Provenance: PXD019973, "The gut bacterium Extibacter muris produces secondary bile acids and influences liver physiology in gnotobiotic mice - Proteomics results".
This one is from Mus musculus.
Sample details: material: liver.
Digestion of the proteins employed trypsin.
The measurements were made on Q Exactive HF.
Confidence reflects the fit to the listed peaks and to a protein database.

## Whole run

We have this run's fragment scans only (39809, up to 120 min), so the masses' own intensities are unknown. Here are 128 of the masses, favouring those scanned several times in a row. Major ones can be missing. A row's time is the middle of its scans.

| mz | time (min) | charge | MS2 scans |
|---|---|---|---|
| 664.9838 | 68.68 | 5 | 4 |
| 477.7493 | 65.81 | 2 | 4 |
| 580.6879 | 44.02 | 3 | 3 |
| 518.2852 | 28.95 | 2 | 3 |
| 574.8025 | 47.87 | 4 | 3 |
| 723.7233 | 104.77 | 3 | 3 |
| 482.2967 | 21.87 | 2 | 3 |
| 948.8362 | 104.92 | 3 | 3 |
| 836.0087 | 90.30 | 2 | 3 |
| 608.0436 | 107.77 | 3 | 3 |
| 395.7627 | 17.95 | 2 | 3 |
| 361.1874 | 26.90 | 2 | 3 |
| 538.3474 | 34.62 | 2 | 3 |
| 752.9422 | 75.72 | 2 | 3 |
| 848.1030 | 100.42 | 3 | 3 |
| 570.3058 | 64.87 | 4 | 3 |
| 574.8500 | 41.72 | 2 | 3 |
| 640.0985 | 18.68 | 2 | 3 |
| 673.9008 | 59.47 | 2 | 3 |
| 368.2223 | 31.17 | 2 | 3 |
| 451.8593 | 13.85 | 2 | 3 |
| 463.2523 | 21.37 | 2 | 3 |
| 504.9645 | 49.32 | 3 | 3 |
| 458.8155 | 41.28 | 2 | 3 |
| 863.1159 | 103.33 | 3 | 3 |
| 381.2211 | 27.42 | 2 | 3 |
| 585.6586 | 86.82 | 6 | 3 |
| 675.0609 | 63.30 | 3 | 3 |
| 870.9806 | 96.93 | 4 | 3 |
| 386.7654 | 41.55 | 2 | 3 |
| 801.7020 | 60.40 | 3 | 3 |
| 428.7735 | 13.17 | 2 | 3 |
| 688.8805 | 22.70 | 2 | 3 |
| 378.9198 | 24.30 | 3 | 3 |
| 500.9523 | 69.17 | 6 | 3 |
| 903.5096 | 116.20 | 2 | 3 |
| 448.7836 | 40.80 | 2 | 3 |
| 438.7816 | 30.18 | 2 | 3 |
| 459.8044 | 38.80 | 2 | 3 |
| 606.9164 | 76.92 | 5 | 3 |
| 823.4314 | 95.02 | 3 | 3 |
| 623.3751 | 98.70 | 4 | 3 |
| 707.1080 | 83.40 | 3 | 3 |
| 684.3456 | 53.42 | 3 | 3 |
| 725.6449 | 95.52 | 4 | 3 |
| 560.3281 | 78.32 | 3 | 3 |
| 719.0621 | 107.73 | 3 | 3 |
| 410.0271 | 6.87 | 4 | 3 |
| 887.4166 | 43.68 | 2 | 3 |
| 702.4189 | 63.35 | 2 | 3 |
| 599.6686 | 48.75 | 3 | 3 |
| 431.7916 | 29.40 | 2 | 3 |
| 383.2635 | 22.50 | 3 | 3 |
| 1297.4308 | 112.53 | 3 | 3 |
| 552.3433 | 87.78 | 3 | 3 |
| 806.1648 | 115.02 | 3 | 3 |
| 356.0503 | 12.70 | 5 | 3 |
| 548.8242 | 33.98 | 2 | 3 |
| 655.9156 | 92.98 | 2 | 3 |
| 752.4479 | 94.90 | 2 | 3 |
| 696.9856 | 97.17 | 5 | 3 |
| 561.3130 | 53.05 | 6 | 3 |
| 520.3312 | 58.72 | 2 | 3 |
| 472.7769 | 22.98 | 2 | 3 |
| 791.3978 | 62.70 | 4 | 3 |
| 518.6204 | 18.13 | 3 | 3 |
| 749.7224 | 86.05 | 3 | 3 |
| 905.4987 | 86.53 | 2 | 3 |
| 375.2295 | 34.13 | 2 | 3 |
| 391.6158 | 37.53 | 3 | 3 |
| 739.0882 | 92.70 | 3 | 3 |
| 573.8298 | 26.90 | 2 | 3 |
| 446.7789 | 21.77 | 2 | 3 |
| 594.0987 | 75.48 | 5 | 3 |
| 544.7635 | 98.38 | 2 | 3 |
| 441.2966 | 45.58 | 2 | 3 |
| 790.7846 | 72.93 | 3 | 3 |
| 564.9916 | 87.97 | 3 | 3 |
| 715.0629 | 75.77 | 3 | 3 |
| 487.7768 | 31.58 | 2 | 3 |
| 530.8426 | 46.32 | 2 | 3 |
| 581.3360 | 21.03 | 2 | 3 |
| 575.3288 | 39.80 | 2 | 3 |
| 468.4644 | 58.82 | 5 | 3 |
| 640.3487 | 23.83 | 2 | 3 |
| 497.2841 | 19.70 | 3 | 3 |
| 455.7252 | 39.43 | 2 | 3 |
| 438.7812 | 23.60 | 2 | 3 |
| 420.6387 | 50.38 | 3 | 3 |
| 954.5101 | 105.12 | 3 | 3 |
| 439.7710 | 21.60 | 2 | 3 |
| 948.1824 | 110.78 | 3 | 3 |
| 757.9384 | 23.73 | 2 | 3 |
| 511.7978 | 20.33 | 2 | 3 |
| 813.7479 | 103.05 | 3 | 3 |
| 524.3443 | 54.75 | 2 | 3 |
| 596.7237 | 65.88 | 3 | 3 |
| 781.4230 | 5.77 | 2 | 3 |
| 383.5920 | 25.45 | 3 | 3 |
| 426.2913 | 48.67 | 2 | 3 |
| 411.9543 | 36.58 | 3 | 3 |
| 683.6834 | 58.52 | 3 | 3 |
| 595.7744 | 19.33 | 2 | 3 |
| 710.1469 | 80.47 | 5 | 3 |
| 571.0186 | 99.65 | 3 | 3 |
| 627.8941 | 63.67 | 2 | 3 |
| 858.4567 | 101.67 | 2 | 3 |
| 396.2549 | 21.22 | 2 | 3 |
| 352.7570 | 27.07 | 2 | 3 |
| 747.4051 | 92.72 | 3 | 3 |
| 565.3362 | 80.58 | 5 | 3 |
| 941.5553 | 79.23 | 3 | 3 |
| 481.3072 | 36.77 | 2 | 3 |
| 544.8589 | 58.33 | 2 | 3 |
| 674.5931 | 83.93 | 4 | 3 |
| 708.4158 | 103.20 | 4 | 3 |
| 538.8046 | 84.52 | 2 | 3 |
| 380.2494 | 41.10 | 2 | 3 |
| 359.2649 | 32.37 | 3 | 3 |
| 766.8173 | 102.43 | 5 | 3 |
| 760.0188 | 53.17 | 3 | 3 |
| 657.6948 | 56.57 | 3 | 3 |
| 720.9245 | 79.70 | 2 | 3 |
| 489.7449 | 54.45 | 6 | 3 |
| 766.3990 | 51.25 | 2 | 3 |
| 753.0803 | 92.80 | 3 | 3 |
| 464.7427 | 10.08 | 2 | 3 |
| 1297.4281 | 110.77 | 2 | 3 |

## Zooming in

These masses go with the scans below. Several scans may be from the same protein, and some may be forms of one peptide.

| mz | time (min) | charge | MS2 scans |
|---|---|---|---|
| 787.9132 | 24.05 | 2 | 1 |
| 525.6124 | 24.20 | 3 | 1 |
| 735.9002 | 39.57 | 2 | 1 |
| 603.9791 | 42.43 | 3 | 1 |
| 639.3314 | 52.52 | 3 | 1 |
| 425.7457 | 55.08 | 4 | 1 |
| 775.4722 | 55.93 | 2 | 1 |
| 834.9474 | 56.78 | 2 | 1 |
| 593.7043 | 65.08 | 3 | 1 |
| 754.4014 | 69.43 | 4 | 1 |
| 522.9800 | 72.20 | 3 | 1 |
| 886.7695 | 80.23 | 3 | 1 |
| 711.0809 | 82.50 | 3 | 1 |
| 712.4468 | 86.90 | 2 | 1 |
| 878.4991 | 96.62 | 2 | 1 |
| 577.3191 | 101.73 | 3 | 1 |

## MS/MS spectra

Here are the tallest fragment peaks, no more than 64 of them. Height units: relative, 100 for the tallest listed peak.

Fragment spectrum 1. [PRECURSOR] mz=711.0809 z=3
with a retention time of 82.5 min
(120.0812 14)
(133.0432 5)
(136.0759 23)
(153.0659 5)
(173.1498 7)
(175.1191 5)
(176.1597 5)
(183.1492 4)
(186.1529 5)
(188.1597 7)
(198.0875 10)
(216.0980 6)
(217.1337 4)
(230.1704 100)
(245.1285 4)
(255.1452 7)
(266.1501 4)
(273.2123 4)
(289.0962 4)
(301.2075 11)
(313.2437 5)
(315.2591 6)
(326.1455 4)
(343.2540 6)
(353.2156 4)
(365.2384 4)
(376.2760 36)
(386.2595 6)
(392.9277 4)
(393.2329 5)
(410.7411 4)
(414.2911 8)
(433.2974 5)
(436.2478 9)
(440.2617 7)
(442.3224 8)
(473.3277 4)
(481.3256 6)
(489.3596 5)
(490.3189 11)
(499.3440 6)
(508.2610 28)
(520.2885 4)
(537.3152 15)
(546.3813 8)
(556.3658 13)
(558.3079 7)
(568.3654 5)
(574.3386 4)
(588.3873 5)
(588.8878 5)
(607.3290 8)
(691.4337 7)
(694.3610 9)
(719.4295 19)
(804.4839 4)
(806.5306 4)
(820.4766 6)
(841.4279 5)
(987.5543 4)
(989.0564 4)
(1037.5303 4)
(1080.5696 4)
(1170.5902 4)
Suggested sequence: (+229.16)-YDVSFITDEVK(+229.16)K(+229.16)
Probability: 0.99
Peak labels: immonium F at 120.08; immonium Y at 136.08; whole tag at 230.17; a1 at 365.24; y1 at 376.28; b1 at 393.23; y4^2+ at 481.33; b2 at 508.26; b3 at 607.33; b4 at 694.36; b5 at 841.43; b8 at 1170.59

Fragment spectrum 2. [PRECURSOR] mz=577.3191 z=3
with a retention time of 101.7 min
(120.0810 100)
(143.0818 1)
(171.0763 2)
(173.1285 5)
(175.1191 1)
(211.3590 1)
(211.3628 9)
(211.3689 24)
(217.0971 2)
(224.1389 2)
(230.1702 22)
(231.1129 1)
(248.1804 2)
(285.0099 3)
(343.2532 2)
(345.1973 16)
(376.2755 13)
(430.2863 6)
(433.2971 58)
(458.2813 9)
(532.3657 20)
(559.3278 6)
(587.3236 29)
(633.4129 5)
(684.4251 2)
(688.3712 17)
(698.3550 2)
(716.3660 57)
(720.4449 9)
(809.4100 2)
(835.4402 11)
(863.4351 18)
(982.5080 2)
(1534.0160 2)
Suggested sequence: (+229.16)-DLEEFFSTVGK(+229.16)
Probability: 0.99
Peak labels: immonium F at 120.08; whole tag at 230.17; b1 at 345.20; y1 at 376.28; a2 at 430.29; y2 at 433.30; b2 at 458.28; y3 at 532.37; a3 at 559.33; b3 at 587.32; y4 at 633.41; a4 at 688.37; b4-H2O at 698.36; b4 at 716.37; y5 at 720.44; a5 at 835.44; b5 at 863.44

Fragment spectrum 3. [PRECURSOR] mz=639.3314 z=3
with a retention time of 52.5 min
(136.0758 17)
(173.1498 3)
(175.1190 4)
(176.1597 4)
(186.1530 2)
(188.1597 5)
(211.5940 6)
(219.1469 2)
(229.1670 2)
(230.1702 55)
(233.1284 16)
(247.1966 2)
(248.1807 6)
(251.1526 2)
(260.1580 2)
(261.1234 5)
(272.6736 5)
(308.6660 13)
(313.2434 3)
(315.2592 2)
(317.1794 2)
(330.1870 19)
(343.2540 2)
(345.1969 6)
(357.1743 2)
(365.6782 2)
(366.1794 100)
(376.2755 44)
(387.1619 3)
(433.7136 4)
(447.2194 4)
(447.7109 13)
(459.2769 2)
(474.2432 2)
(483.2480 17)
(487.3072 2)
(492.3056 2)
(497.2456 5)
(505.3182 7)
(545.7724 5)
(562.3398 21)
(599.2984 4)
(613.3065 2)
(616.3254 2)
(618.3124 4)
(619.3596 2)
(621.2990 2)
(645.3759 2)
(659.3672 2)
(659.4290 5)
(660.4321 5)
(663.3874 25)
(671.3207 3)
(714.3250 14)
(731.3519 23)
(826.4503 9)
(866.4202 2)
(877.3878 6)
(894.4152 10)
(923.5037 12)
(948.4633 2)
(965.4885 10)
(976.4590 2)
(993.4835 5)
Suggested sequence: (+229.16)-DRDDYVPYTGEK(+229.16)
Probability: 0.99
Peak labels: immonium Y at 136.08; whole tag at 230.17; PY-CO internal at 233.13; b2^2+ at 251.15; PY internal at 261.12; b3^2+ at 308.67; b1 at 345.20; b4-H2O^2+ at 357.17; b4^2+ at 366.18; y1 at 376.28; RDD internal at 387.16; b5^2+ at 447.71; y2-H2O at 487.31; b6^2+ at 497.25; y2 at 505.32; b7^2+ at 545.77; y3 at 562.34; b3-NH3 at 599.30; b3 at 616.33; y4-H2O at 645.38; y4 at 663.39; b4-NH3 at 714.33; b4 at 731.35; y5 at 826.45; a5 at 866.42; b5-NH3 at 877.39; b5 at 894.42; y6 at 923.50; a6 at 965.49; b6-NH3 at 976.46; b6 at 993.48

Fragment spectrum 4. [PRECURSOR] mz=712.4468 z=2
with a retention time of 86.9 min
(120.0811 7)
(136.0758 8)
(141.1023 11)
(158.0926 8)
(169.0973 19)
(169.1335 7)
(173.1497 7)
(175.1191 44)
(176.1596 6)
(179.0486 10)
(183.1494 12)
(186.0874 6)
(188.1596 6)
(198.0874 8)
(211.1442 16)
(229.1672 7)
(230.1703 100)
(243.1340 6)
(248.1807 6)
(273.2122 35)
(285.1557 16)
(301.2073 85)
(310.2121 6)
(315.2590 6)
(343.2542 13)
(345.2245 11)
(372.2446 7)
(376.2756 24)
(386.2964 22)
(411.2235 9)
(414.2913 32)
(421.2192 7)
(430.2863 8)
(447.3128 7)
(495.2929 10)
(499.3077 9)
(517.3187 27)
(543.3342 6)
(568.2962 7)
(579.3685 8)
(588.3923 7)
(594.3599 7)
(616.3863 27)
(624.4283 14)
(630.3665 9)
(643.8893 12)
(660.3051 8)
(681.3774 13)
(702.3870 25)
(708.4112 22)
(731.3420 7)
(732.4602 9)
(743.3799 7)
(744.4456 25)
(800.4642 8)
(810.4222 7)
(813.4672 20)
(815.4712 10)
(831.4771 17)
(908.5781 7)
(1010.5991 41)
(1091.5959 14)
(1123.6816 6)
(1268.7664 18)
Suggested sequence: (+229.16)-AIPIVGQVLER
Probability: 0.99
Peak labels: y1-NH3 at 158.09; y1 at 175.12; whole tag at 230.17; a1 at 273.21; VGQ internal at 285.16; b1 at 301.21; PIV internal at 310.21; a2 at 386.30; b2 at 414.29; PIVGQ internal at 495.29; PIVGQV internal at 594.36; b4 at 624.43; y7 at 800.46; b7 at 908.58; y9 at 1010.60; y10 at 1123.68
Likely interfering peptide: (+229.16)-ISSVQSIVPALEIANAHR, charge 3, m/z 712.08; its peaks: b2 at 430.29; b3 at 517.32; y5 at 568.30; b4 at 616.39; y6 at 681.38; b5 at 744.45; y7 at 810.42; b6 at 831.48; y10 at 1091.60

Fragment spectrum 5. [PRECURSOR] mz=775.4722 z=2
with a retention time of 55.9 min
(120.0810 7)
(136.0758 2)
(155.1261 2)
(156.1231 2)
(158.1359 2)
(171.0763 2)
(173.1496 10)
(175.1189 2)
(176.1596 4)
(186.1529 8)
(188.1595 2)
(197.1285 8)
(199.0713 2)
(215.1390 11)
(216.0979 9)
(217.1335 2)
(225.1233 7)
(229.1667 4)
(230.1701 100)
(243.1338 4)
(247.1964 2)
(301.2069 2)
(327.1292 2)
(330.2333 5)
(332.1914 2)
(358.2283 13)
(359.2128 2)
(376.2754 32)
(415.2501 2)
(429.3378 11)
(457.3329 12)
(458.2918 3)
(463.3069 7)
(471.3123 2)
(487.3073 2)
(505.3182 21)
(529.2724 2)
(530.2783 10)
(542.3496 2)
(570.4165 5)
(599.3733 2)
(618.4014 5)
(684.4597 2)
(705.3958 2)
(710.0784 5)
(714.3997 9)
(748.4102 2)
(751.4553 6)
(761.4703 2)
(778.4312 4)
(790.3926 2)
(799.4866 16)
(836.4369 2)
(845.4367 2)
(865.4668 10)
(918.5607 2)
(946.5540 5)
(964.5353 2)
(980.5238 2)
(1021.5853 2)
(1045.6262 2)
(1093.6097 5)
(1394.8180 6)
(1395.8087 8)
Suggested sequence: K(+229.16)VINDFVEK(+229.16)
Probability: 0.85
Peak labels: immonium F at 120.08; whole tag at 230.17; y1 at 376.28; a2 at 429.34; b2 at 457.33; y2-H2O at 487.31; y2 at 505.32; b3 at 570.42; b4 at 684.46; y4 at 751.46; b5 at 799.49; a6 at 918.56; b6 at 946.55; y6 at 980.52; b7 at 1045.63; y7 at 1093.61

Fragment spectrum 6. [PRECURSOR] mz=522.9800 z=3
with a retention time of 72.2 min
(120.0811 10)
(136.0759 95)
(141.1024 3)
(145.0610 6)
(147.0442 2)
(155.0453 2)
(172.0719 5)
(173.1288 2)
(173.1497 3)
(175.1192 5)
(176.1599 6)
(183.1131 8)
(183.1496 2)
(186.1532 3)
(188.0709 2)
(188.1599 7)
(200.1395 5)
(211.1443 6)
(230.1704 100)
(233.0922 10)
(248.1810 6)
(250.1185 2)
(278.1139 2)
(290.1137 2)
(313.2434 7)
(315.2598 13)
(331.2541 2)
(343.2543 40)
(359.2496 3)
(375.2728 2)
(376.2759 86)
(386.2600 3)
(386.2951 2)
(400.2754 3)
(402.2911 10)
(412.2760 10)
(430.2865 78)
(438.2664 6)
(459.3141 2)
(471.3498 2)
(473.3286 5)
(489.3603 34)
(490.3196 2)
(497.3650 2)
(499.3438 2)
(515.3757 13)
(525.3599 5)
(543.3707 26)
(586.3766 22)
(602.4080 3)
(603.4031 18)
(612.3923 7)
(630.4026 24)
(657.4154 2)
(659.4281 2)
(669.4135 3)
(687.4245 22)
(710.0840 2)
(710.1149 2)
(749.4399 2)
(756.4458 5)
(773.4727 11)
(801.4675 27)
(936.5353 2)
Suggested sequence: (+229.16)-LSISGNYNLK(+229.16)
Probability: 0.99
Peak labels: immonium Y at 136.08; SG internal at 145.06; GN internal at 172.07; whole tag at 230.17; NY-CO internal at 250.12; NY internal at 278.11; a1 at 315.26; b1 at 343.25; y1-NH3 at 359.25; y1 at 376.28; a2 at 402.29; b2-H2O at 412.28; b2 at 430.29; y2-H2O at 471.35; y2 at 489.36; a3 at 515.38; b3-H2O at 525.36; b3 at 543.37; y3-NH3 at 586.38; a4 at 602.41; y3 at 603.40; b4-H2O at 612.39; b4 at 630.40; a5 at 659.43; b5-H2O at 669.41; b5 at 687.42; y4-NH3 at 749.44; a6 at 773.47; b6 at 801.47

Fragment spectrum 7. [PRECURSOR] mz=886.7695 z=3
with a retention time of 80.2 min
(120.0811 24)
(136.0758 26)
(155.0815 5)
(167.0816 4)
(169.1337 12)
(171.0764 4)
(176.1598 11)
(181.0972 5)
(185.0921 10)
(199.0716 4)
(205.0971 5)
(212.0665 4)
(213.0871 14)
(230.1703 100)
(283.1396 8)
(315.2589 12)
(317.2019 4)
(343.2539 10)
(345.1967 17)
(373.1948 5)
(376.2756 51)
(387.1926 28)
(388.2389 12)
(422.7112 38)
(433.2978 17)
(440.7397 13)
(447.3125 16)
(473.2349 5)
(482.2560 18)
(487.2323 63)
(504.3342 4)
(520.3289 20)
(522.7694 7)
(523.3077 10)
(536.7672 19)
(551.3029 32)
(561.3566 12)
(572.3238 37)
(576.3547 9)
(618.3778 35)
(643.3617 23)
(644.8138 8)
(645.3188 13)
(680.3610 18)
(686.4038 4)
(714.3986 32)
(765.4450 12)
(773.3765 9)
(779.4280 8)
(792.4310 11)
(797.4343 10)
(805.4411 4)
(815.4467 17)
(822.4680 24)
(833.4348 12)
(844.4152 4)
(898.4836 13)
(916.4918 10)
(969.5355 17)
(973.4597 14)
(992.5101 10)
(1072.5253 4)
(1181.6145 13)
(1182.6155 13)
Suggested sequence: (+229.16)-N(+0.98)HYQAEVFSVNFAESEEAK(+229.16)
Probability: 0.90
Peak labels: immonium F at 120.08; immonium Y at 136.08; whole tag at 230.17; a1 at 317.20; b1 at 345.20; y1 at 376.28; b4^2+ at 387.19; b5^2+ at 422.71; y2 at 447.31; b2 at 482.26; b6^2+ at 487.23; b7^2+ at 536.77; y3 at 576.35; b9-H2O^2+ at 644.81; b3 at 645.32; b4 at 773.38; y5 at 792.43; b5 at 844.42; b6 at 973.46; y7 at 992.51; b7 at 1072.53

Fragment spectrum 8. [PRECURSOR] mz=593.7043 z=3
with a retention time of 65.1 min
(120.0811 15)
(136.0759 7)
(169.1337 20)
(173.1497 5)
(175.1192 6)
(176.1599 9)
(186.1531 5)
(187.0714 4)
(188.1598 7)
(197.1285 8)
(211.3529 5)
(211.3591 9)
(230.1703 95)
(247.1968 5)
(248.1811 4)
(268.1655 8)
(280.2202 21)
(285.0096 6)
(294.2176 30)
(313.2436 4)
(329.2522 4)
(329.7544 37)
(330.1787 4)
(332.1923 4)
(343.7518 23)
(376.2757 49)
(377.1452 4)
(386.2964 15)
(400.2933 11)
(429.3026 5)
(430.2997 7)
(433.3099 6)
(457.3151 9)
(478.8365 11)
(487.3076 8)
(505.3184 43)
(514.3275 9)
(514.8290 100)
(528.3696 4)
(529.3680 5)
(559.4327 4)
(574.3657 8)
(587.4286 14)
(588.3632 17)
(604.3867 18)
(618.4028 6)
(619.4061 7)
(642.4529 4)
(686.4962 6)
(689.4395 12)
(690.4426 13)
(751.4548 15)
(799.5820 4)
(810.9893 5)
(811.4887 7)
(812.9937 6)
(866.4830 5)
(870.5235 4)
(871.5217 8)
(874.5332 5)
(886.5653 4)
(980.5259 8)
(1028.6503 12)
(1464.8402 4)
Compared with scan 5, the neutral mass is about 229.16 Da heavier. Recurring here: that scan's y1, y2, y4 and y6. Shifted by that mass: that scan's b2 to 686.50, b3 to 799.58, b5 to 1028.65.
Suggested sequence: (+229.16)-K(+229.16)VINDFVEK(+229.16)
Probability: 0.99
Peak labels: immonium F at 120.08; whole tag at 230.17; b1^2+ at 294.22; b2^2+ at 343.75; y1 at 376.28; NDF internal at 377.15; b3^2+ at 400.29; b4^2+ at 457.32; y2-H2O at 487.31; y2 at 505.32; b5^2+ at 514.83; a1 at 559.43; b1 at 587.43; b6^2+ at 588.36; y3 at 604.39; b2 at 686.50; y4 at 751.45; b3 at 799.58; y5 at 866.48; y6 at 980.53; b5 at 1028.65

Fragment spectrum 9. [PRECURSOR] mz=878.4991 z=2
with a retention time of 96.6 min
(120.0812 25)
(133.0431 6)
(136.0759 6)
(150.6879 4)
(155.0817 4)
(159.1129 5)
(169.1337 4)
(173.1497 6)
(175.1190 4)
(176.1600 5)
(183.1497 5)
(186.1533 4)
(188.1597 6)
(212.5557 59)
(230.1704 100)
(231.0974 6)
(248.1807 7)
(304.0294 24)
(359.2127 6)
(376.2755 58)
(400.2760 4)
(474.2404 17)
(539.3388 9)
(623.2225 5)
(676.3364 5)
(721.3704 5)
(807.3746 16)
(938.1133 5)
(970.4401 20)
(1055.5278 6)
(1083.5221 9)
Suggested sequence: (+229.16)-EDTTMYLLALK(+229.16)
Probability: 0.99
Peak labels: immonium Y at 136.08; whole tag at 230.17; b1 at 359.21; y1 at 376.28; b2 at 474.24; b4 at 676.34; b5 at 807.37; b6 at 970.44; a7 at 1055.53; b7 at 1083.52

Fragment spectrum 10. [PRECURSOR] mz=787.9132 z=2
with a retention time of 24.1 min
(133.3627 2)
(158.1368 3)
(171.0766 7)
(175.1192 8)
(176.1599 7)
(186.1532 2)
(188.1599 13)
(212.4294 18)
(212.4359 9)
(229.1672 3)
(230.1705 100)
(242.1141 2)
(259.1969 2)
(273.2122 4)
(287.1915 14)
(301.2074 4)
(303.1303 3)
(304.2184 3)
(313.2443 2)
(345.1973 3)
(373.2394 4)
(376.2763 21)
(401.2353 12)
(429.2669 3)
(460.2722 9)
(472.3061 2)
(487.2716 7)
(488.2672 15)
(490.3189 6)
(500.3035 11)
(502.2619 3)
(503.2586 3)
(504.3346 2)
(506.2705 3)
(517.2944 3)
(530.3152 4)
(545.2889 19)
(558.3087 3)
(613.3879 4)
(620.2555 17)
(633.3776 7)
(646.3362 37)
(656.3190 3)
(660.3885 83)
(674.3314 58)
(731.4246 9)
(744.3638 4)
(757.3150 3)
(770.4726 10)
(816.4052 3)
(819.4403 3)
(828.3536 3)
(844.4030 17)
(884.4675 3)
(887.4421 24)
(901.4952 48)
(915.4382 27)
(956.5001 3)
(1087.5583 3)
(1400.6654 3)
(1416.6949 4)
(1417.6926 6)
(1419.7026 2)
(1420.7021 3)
Suggested sequence: (+229.16)-GNSGEP(+15.99)GAP(+15.99)GNK(+229.16)
Probability: 0.75
Peak labels: P(+15.99)G internal at 171.08; whole tag at 230.17; P(+15.99)GA internal at 242.11; a1 at 259.20; b1 at 287.19; a2 at 373.24; y1 at 376.28; b2 at 401.24; a3 at 460.27; y2-H2O at 472.31; b3 at 488.27; y2 at 490.32; a4 at 517.29; y3-NH3 at 530.32; b4 at 545.29; a5 at 646.34; b5-H2O at 656.32; y4 at 660.39; b5 at 674.33; y5 at 731.42; a7 at 816.41; b7 at 844.40; y7-NH3 at 884.47; a8 at 887.44; y7 at 901.50; b8 at 915.44; y9 at 1087.56

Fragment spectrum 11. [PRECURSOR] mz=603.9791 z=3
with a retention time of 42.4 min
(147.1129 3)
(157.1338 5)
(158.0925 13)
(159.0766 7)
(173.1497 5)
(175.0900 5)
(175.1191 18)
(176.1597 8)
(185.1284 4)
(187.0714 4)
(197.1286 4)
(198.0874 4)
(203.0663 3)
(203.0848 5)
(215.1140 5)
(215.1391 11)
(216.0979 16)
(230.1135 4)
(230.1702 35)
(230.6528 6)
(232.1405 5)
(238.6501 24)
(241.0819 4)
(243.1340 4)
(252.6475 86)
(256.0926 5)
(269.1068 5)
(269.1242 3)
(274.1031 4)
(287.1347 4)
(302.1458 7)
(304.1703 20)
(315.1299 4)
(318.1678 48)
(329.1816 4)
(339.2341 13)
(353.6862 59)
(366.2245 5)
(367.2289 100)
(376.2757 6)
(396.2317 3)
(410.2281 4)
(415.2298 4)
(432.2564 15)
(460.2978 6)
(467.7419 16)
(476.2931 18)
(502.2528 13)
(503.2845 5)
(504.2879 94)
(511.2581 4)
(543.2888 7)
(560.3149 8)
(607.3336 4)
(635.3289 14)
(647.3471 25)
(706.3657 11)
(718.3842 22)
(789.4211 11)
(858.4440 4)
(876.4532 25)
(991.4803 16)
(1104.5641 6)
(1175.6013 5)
Suggested sequence: (+229.16)-HHMALDSAASQLSGR
Probability: 0.99
Peak labels: AL-CO internal at 157.13; y1-NH3 at 158.09; SA internal at 159.08; MA-CO internal at 175.09; y1 at 175.12; AL internal at 185.13; SQ-H2O internal at 198.09; DS internal at 203.07; MA internal at 203.08; y2-NH3 at 215.11; SQ internal at 216.10; SAA internal at 230.11; whole tag at 230.17; y2 at 232.14; b2^2+ at 252.65; DSA-H2O internal at 256.09; HM internal at 269.11; ASQ-H2O internal at 269.12; DSA internal at 274.10; ASQ internal at 287.13; y3-NH3 at 302.15; b3^2+ at 318.17; SQL internal at 329.18; a1 at 339.23; b4^2+ at 353.69; b1 at 367.23; b5^2+ at 410.23; y4-NH3 at 415.23; y4 at 432.26; b6^2+ at 467.74; a2 at 476.29; b7-H2O^2+ at 502.25; b2 at 504.29; b7^2+ at 511.26; y5-NH3 at 543.29; y5 at 560.31; a3 at 607.33; b3 at 635.33; y6 at 647.35; b4 at 706.37; y7 at 718.38; y8 at 789.42; y9-H2O at 858.44; y9 at 876.45; y10 at 991.48; y11 at 1104.56; y12 at 1175.60

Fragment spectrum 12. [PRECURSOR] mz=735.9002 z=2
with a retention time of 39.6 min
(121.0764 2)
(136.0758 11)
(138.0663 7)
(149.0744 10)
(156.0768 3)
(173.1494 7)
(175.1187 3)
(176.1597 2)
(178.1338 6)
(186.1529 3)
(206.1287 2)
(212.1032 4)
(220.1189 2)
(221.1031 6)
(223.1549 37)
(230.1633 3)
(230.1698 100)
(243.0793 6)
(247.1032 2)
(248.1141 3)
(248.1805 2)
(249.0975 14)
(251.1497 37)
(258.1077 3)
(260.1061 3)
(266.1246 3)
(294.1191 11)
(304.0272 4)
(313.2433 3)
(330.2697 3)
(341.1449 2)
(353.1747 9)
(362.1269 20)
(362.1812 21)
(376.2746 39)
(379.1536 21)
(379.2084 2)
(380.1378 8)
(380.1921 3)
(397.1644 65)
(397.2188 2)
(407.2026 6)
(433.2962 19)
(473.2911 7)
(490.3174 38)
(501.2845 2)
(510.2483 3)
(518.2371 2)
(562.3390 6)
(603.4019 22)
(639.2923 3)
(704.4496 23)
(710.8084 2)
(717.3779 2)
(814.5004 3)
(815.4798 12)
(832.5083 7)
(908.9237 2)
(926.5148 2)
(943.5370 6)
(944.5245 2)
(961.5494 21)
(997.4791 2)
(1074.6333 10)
Suggested sequence: MQHLEQTLNK(+229.16)
Probability: 0.99
Peak labels: HL-CO internal at 223.15; whole tag at 230.17; b2-NH3 at 243.08; HL internal at 251.15; EQ internal at 258.11; b2 at 260.11; QH internal at 266.12; HLE-H2O internal at 362.18; y1 at 376.27; b3-H2O at 379.15; QHL internal at 379.21; b3-NH3 at 380.14; HLE internal at 380.19; b3 at 397.16; y2-NH3 at 473.29; y2 at 490.32; b4 at 510.25; y3 at 603.40; b5 at 639.29; y4 at 704.45; y5-H2O at 814.50; y5-NH3 at 815.48; y5 at 832.51; y6-H2O at 943.54; y6-NH3 at 944.52; y6 at 961.55; y7 at 1074.63

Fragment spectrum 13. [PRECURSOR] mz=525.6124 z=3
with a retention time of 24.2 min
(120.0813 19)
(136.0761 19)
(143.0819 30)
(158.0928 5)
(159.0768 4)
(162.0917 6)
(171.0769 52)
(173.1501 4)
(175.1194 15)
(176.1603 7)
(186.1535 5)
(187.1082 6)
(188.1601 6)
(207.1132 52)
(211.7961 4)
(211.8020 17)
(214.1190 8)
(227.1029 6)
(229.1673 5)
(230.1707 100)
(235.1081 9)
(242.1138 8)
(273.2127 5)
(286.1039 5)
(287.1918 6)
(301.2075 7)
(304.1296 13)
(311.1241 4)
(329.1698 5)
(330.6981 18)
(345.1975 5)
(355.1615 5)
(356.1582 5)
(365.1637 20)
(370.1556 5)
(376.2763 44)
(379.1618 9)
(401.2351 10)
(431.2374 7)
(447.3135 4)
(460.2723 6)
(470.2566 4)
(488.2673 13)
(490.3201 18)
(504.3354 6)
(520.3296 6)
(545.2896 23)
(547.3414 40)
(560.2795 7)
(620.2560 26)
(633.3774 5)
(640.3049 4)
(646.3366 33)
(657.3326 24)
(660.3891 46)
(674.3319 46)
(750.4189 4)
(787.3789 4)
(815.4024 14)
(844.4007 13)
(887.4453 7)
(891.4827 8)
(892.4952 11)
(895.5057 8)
Suggested sequence: (+229.16)-GNSGEP(+15.99)GAP(+15.99)GNK(+229.16)
Probability: 0.90
Peak labels: whole tag at 230.17; P(+15.99)GA internal at 242.11; b1 at 287.19; y4^2+ at 330.70; P(+15.99)GAP(+15.99) internal at 355.16; AP(+15.99)GN internal at 356.16; y1 at 376.28; b2 at 401.24; a3 at 460.27; b3-H2O at 470.26; b3 at 488.27; y2 at 490.32; b4 at 545.29; y3 at 547.34; a5 at 646.34; y4 at 660.39; b5 at 674.33; b6 at 787.38; b7 at 844.40

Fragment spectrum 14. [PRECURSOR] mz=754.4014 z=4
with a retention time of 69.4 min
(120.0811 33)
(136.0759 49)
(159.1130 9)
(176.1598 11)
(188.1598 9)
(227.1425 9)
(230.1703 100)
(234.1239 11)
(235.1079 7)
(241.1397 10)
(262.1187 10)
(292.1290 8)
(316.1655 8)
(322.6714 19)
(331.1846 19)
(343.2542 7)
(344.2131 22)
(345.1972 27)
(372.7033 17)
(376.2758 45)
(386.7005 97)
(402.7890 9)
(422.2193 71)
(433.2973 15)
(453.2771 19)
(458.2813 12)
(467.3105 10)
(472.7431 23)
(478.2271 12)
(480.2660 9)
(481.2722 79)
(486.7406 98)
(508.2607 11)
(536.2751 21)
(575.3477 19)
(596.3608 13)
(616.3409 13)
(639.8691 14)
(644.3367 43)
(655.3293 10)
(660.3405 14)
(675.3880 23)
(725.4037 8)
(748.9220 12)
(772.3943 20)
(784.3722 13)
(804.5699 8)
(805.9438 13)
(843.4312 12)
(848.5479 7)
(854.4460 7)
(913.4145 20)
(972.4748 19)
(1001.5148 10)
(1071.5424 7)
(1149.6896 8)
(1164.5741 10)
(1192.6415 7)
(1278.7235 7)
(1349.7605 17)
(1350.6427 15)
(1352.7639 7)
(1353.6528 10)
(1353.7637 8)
Suggested sequence: (+229.16)-NHYQAEVFSVNFAESEEAK(+229.16)K(+229.16)
Probability: 0.99
Peak labels: immonium F at 120.08; immonium Y at 136.08; whole tag at 230.17; NF-CO internal at 234.12; FS internal at 235.11; b2^2+ at 241.14; NF internal at 262.12; YQ internal at 292.13; b3^2+ at 322.67; b1 at 344.21; y1 at 376.28; b4^2+ at 386.70; y3^2+ at 402.79; b5^2+ at 422.22; a2 at 453.28; y4^2+ at 467.31; b6-NH3^2+ at 478.23; b2 at 481.27; b6^2+ at 486.74; b7^2+ at 536.28; y6^2+ at 575.35; a3 at 616.34; y7^2+ at 639.87; b3 at 644.34; y8^2+ at 675.39; y9^2+ at 748.92; b4 at 772.39; y3 at 804.57; y10^2+ at 805.94; b5 at 843.43; b6 at 972.47; b7 at 1071.54; y6 at 1149.69; y7 at 1278.72; y8 at 1349.76

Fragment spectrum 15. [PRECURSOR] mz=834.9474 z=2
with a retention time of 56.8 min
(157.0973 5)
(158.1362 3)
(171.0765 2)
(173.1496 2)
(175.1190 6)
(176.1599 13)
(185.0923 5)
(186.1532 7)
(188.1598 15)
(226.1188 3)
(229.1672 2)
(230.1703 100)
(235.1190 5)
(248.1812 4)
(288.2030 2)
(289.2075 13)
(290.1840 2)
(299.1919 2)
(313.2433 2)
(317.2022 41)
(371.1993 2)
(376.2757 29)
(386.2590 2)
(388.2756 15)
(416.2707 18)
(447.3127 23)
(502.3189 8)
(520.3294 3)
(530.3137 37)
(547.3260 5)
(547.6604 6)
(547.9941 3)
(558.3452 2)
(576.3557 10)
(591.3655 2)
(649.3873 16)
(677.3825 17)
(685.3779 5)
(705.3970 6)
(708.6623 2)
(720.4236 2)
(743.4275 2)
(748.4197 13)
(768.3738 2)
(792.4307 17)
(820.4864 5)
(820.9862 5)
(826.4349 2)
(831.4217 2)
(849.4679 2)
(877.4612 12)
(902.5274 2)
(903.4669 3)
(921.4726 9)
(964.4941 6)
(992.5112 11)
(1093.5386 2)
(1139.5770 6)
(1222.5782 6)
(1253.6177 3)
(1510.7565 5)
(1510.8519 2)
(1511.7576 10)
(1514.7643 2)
Relative to scan 7, this peptide measures about 989.41 Da lighter. The peaks in common include scan 7's y1, y2, y3, y5 and y7.
Suggested sequence: (+229.16)-SVNFAESEEAK(+229.16)
Probability: 0.99
Peak labels: whole tag at 230.17; a1 at 289.21; b1 at 317.20; y1 at 376.28; a2 at 388.28; b2 at 416.27; y2 at 447.31; a3 at 502.32; b3 at 530.31; y3-H2O at 558.35; y3 at 576.36; a4 at 649.39; b4 at 677.38; y4 at 705.40; a5 at 720.42; b5 at 748.42; y5 at 792.43; precursor-NH3^2+ at 826.43; a6 at 849.47; b6 at 877.46; y6-H2O at 903.47; y6 at 921.47; b7 at 964.49; y7 at 992.51; b8 at 1093.54; y8 at 1139.58; b9 at 1222.58; y9 at 1253.62

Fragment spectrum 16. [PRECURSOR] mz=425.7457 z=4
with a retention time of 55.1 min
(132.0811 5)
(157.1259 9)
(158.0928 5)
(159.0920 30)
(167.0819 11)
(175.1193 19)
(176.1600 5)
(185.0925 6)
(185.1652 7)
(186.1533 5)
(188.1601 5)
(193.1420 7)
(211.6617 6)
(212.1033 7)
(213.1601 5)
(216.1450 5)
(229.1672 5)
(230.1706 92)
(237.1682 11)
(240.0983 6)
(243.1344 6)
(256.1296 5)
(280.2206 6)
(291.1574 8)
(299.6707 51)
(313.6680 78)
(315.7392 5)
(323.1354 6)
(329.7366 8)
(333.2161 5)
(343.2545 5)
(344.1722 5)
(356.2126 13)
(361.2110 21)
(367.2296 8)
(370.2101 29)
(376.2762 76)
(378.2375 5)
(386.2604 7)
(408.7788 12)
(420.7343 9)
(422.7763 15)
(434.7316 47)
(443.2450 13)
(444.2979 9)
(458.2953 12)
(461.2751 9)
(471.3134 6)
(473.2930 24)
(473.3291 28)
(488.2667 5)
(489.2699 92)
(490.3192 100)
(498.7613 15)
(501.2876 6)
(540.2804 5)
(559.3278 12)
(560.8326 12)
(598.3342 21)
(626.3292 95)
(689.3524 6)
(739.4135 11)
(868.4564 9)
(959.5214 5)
Against scan 12, this peptide measures about 229.17 Da heavier. Recurring here: scan 12's y1 and y2. Moved by the same mass: that scan's b2 to 489.27, b3 to 626.33, b4 to 739.41, b5 to 868.46.
Suggested sequence: (+229.16)-MQHLEQTLNK(+229.16)
Probability: 0.99
Peak labels: whole tag at 230.17; LE internal at 243.13; b3^2+ at 313.67; a1 at 333.22; b1 at 361.21; b4^2+ at 370.21; y1 at 376.28; b5^2+ at 434.73; a2 at 461.28; y2-NH3 at 473.29; b2 at 489.27; y2 at 490.32; b6^2+ at 498.76; b7-H2O^2+ at 540.28; a3 at 598.33; b3 at 626.33; b4 at 739.41; b5 at 868.46

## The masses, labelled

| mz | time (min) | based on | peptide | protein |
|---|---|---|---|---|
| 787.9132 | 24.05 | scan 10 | (+229.16)-GNSGEP(+15.99)GAP(+15.99)GNK(+229.16) (uncertain) | Col1a1, if the peptide is right |
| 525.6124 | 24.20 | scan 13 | (+229.16)-GNSGEP(+15.99)GAP(+15.99)GNK(+229.16) | Col1a1 |
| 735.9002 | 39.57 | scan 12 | MQHLEQTLNK(+229.16) | Serpina1d (or a close relative) |
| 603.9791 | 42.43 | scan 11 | (+229.16)-HHMALDSAASQLSGR | Reep6 |
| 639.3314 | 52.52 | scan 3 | (+229.16)-DRDDYVPYTGEK(+229.16) | Tmod3 |
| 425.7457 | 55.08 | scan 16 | (+229.16)-MQHLEQTLNK(+229.16) | Serpina1d (or a close relative) |
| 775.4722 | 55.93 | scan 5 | K(+229.16)VINDFVEK(+229.16) | Serpina1d (or a close relative) |
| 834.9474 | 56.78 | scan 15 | (+229.16)-SVNFAESEEAK(+229.16) | Serpina1d (or a close relative) |
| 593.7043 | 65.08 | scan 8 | (+229.16)-K(+229.16)VINDFVEK(+229.16) | Serpina1d (or a close relative) |
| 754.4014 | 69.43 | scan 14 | (+229.16)-NHYQAEVFSVNFAESEEAK(+229.16)K(+229.16) | Serpina1d (or a close relative) |
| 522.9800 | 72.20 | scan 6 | (+229.16)-LSISGNYNLK(+229.16) | Serpina1d |
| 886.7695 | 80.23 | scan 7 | (+229.16)-N(+0.98)HYQAEVFSVNFAESEEAK(+229.16) | Serpina1d (or a close relative) |
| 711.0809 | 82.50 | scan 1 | (+229.16)-YDVSFITDEVK(+229.16)K(+229.16) | Mttp |
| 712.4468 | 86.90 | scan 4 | (+229.16)-AIPIVGQVLER | Mttp |
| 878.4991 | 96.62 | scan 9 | (+229.16)-EDTTMYLLALK(+229.16) | Mttp |
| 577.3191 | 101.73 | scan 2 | (+229.16)-DLEEFFSTVGK(+229.16) | Rbm39 |

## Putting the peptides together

- Scans 1, 4 and 9: 3 peptides of Microsomal triglyceride transfer protein large subunit (Mttp, O08601). These scans cover residues 286-296, 468-478 and 511-522 of its 894 residues.
- Scans 5, 6, 7, 8, 12, 14, 15 and 16: 6 peptides of Alpha-1-antitrypsin 1-4 (Serpina1d, Q00897). These scans cover residues 154-181, 278-287 and 309-318 of its 413 residues. 5 of the peptides could also come from a close relative.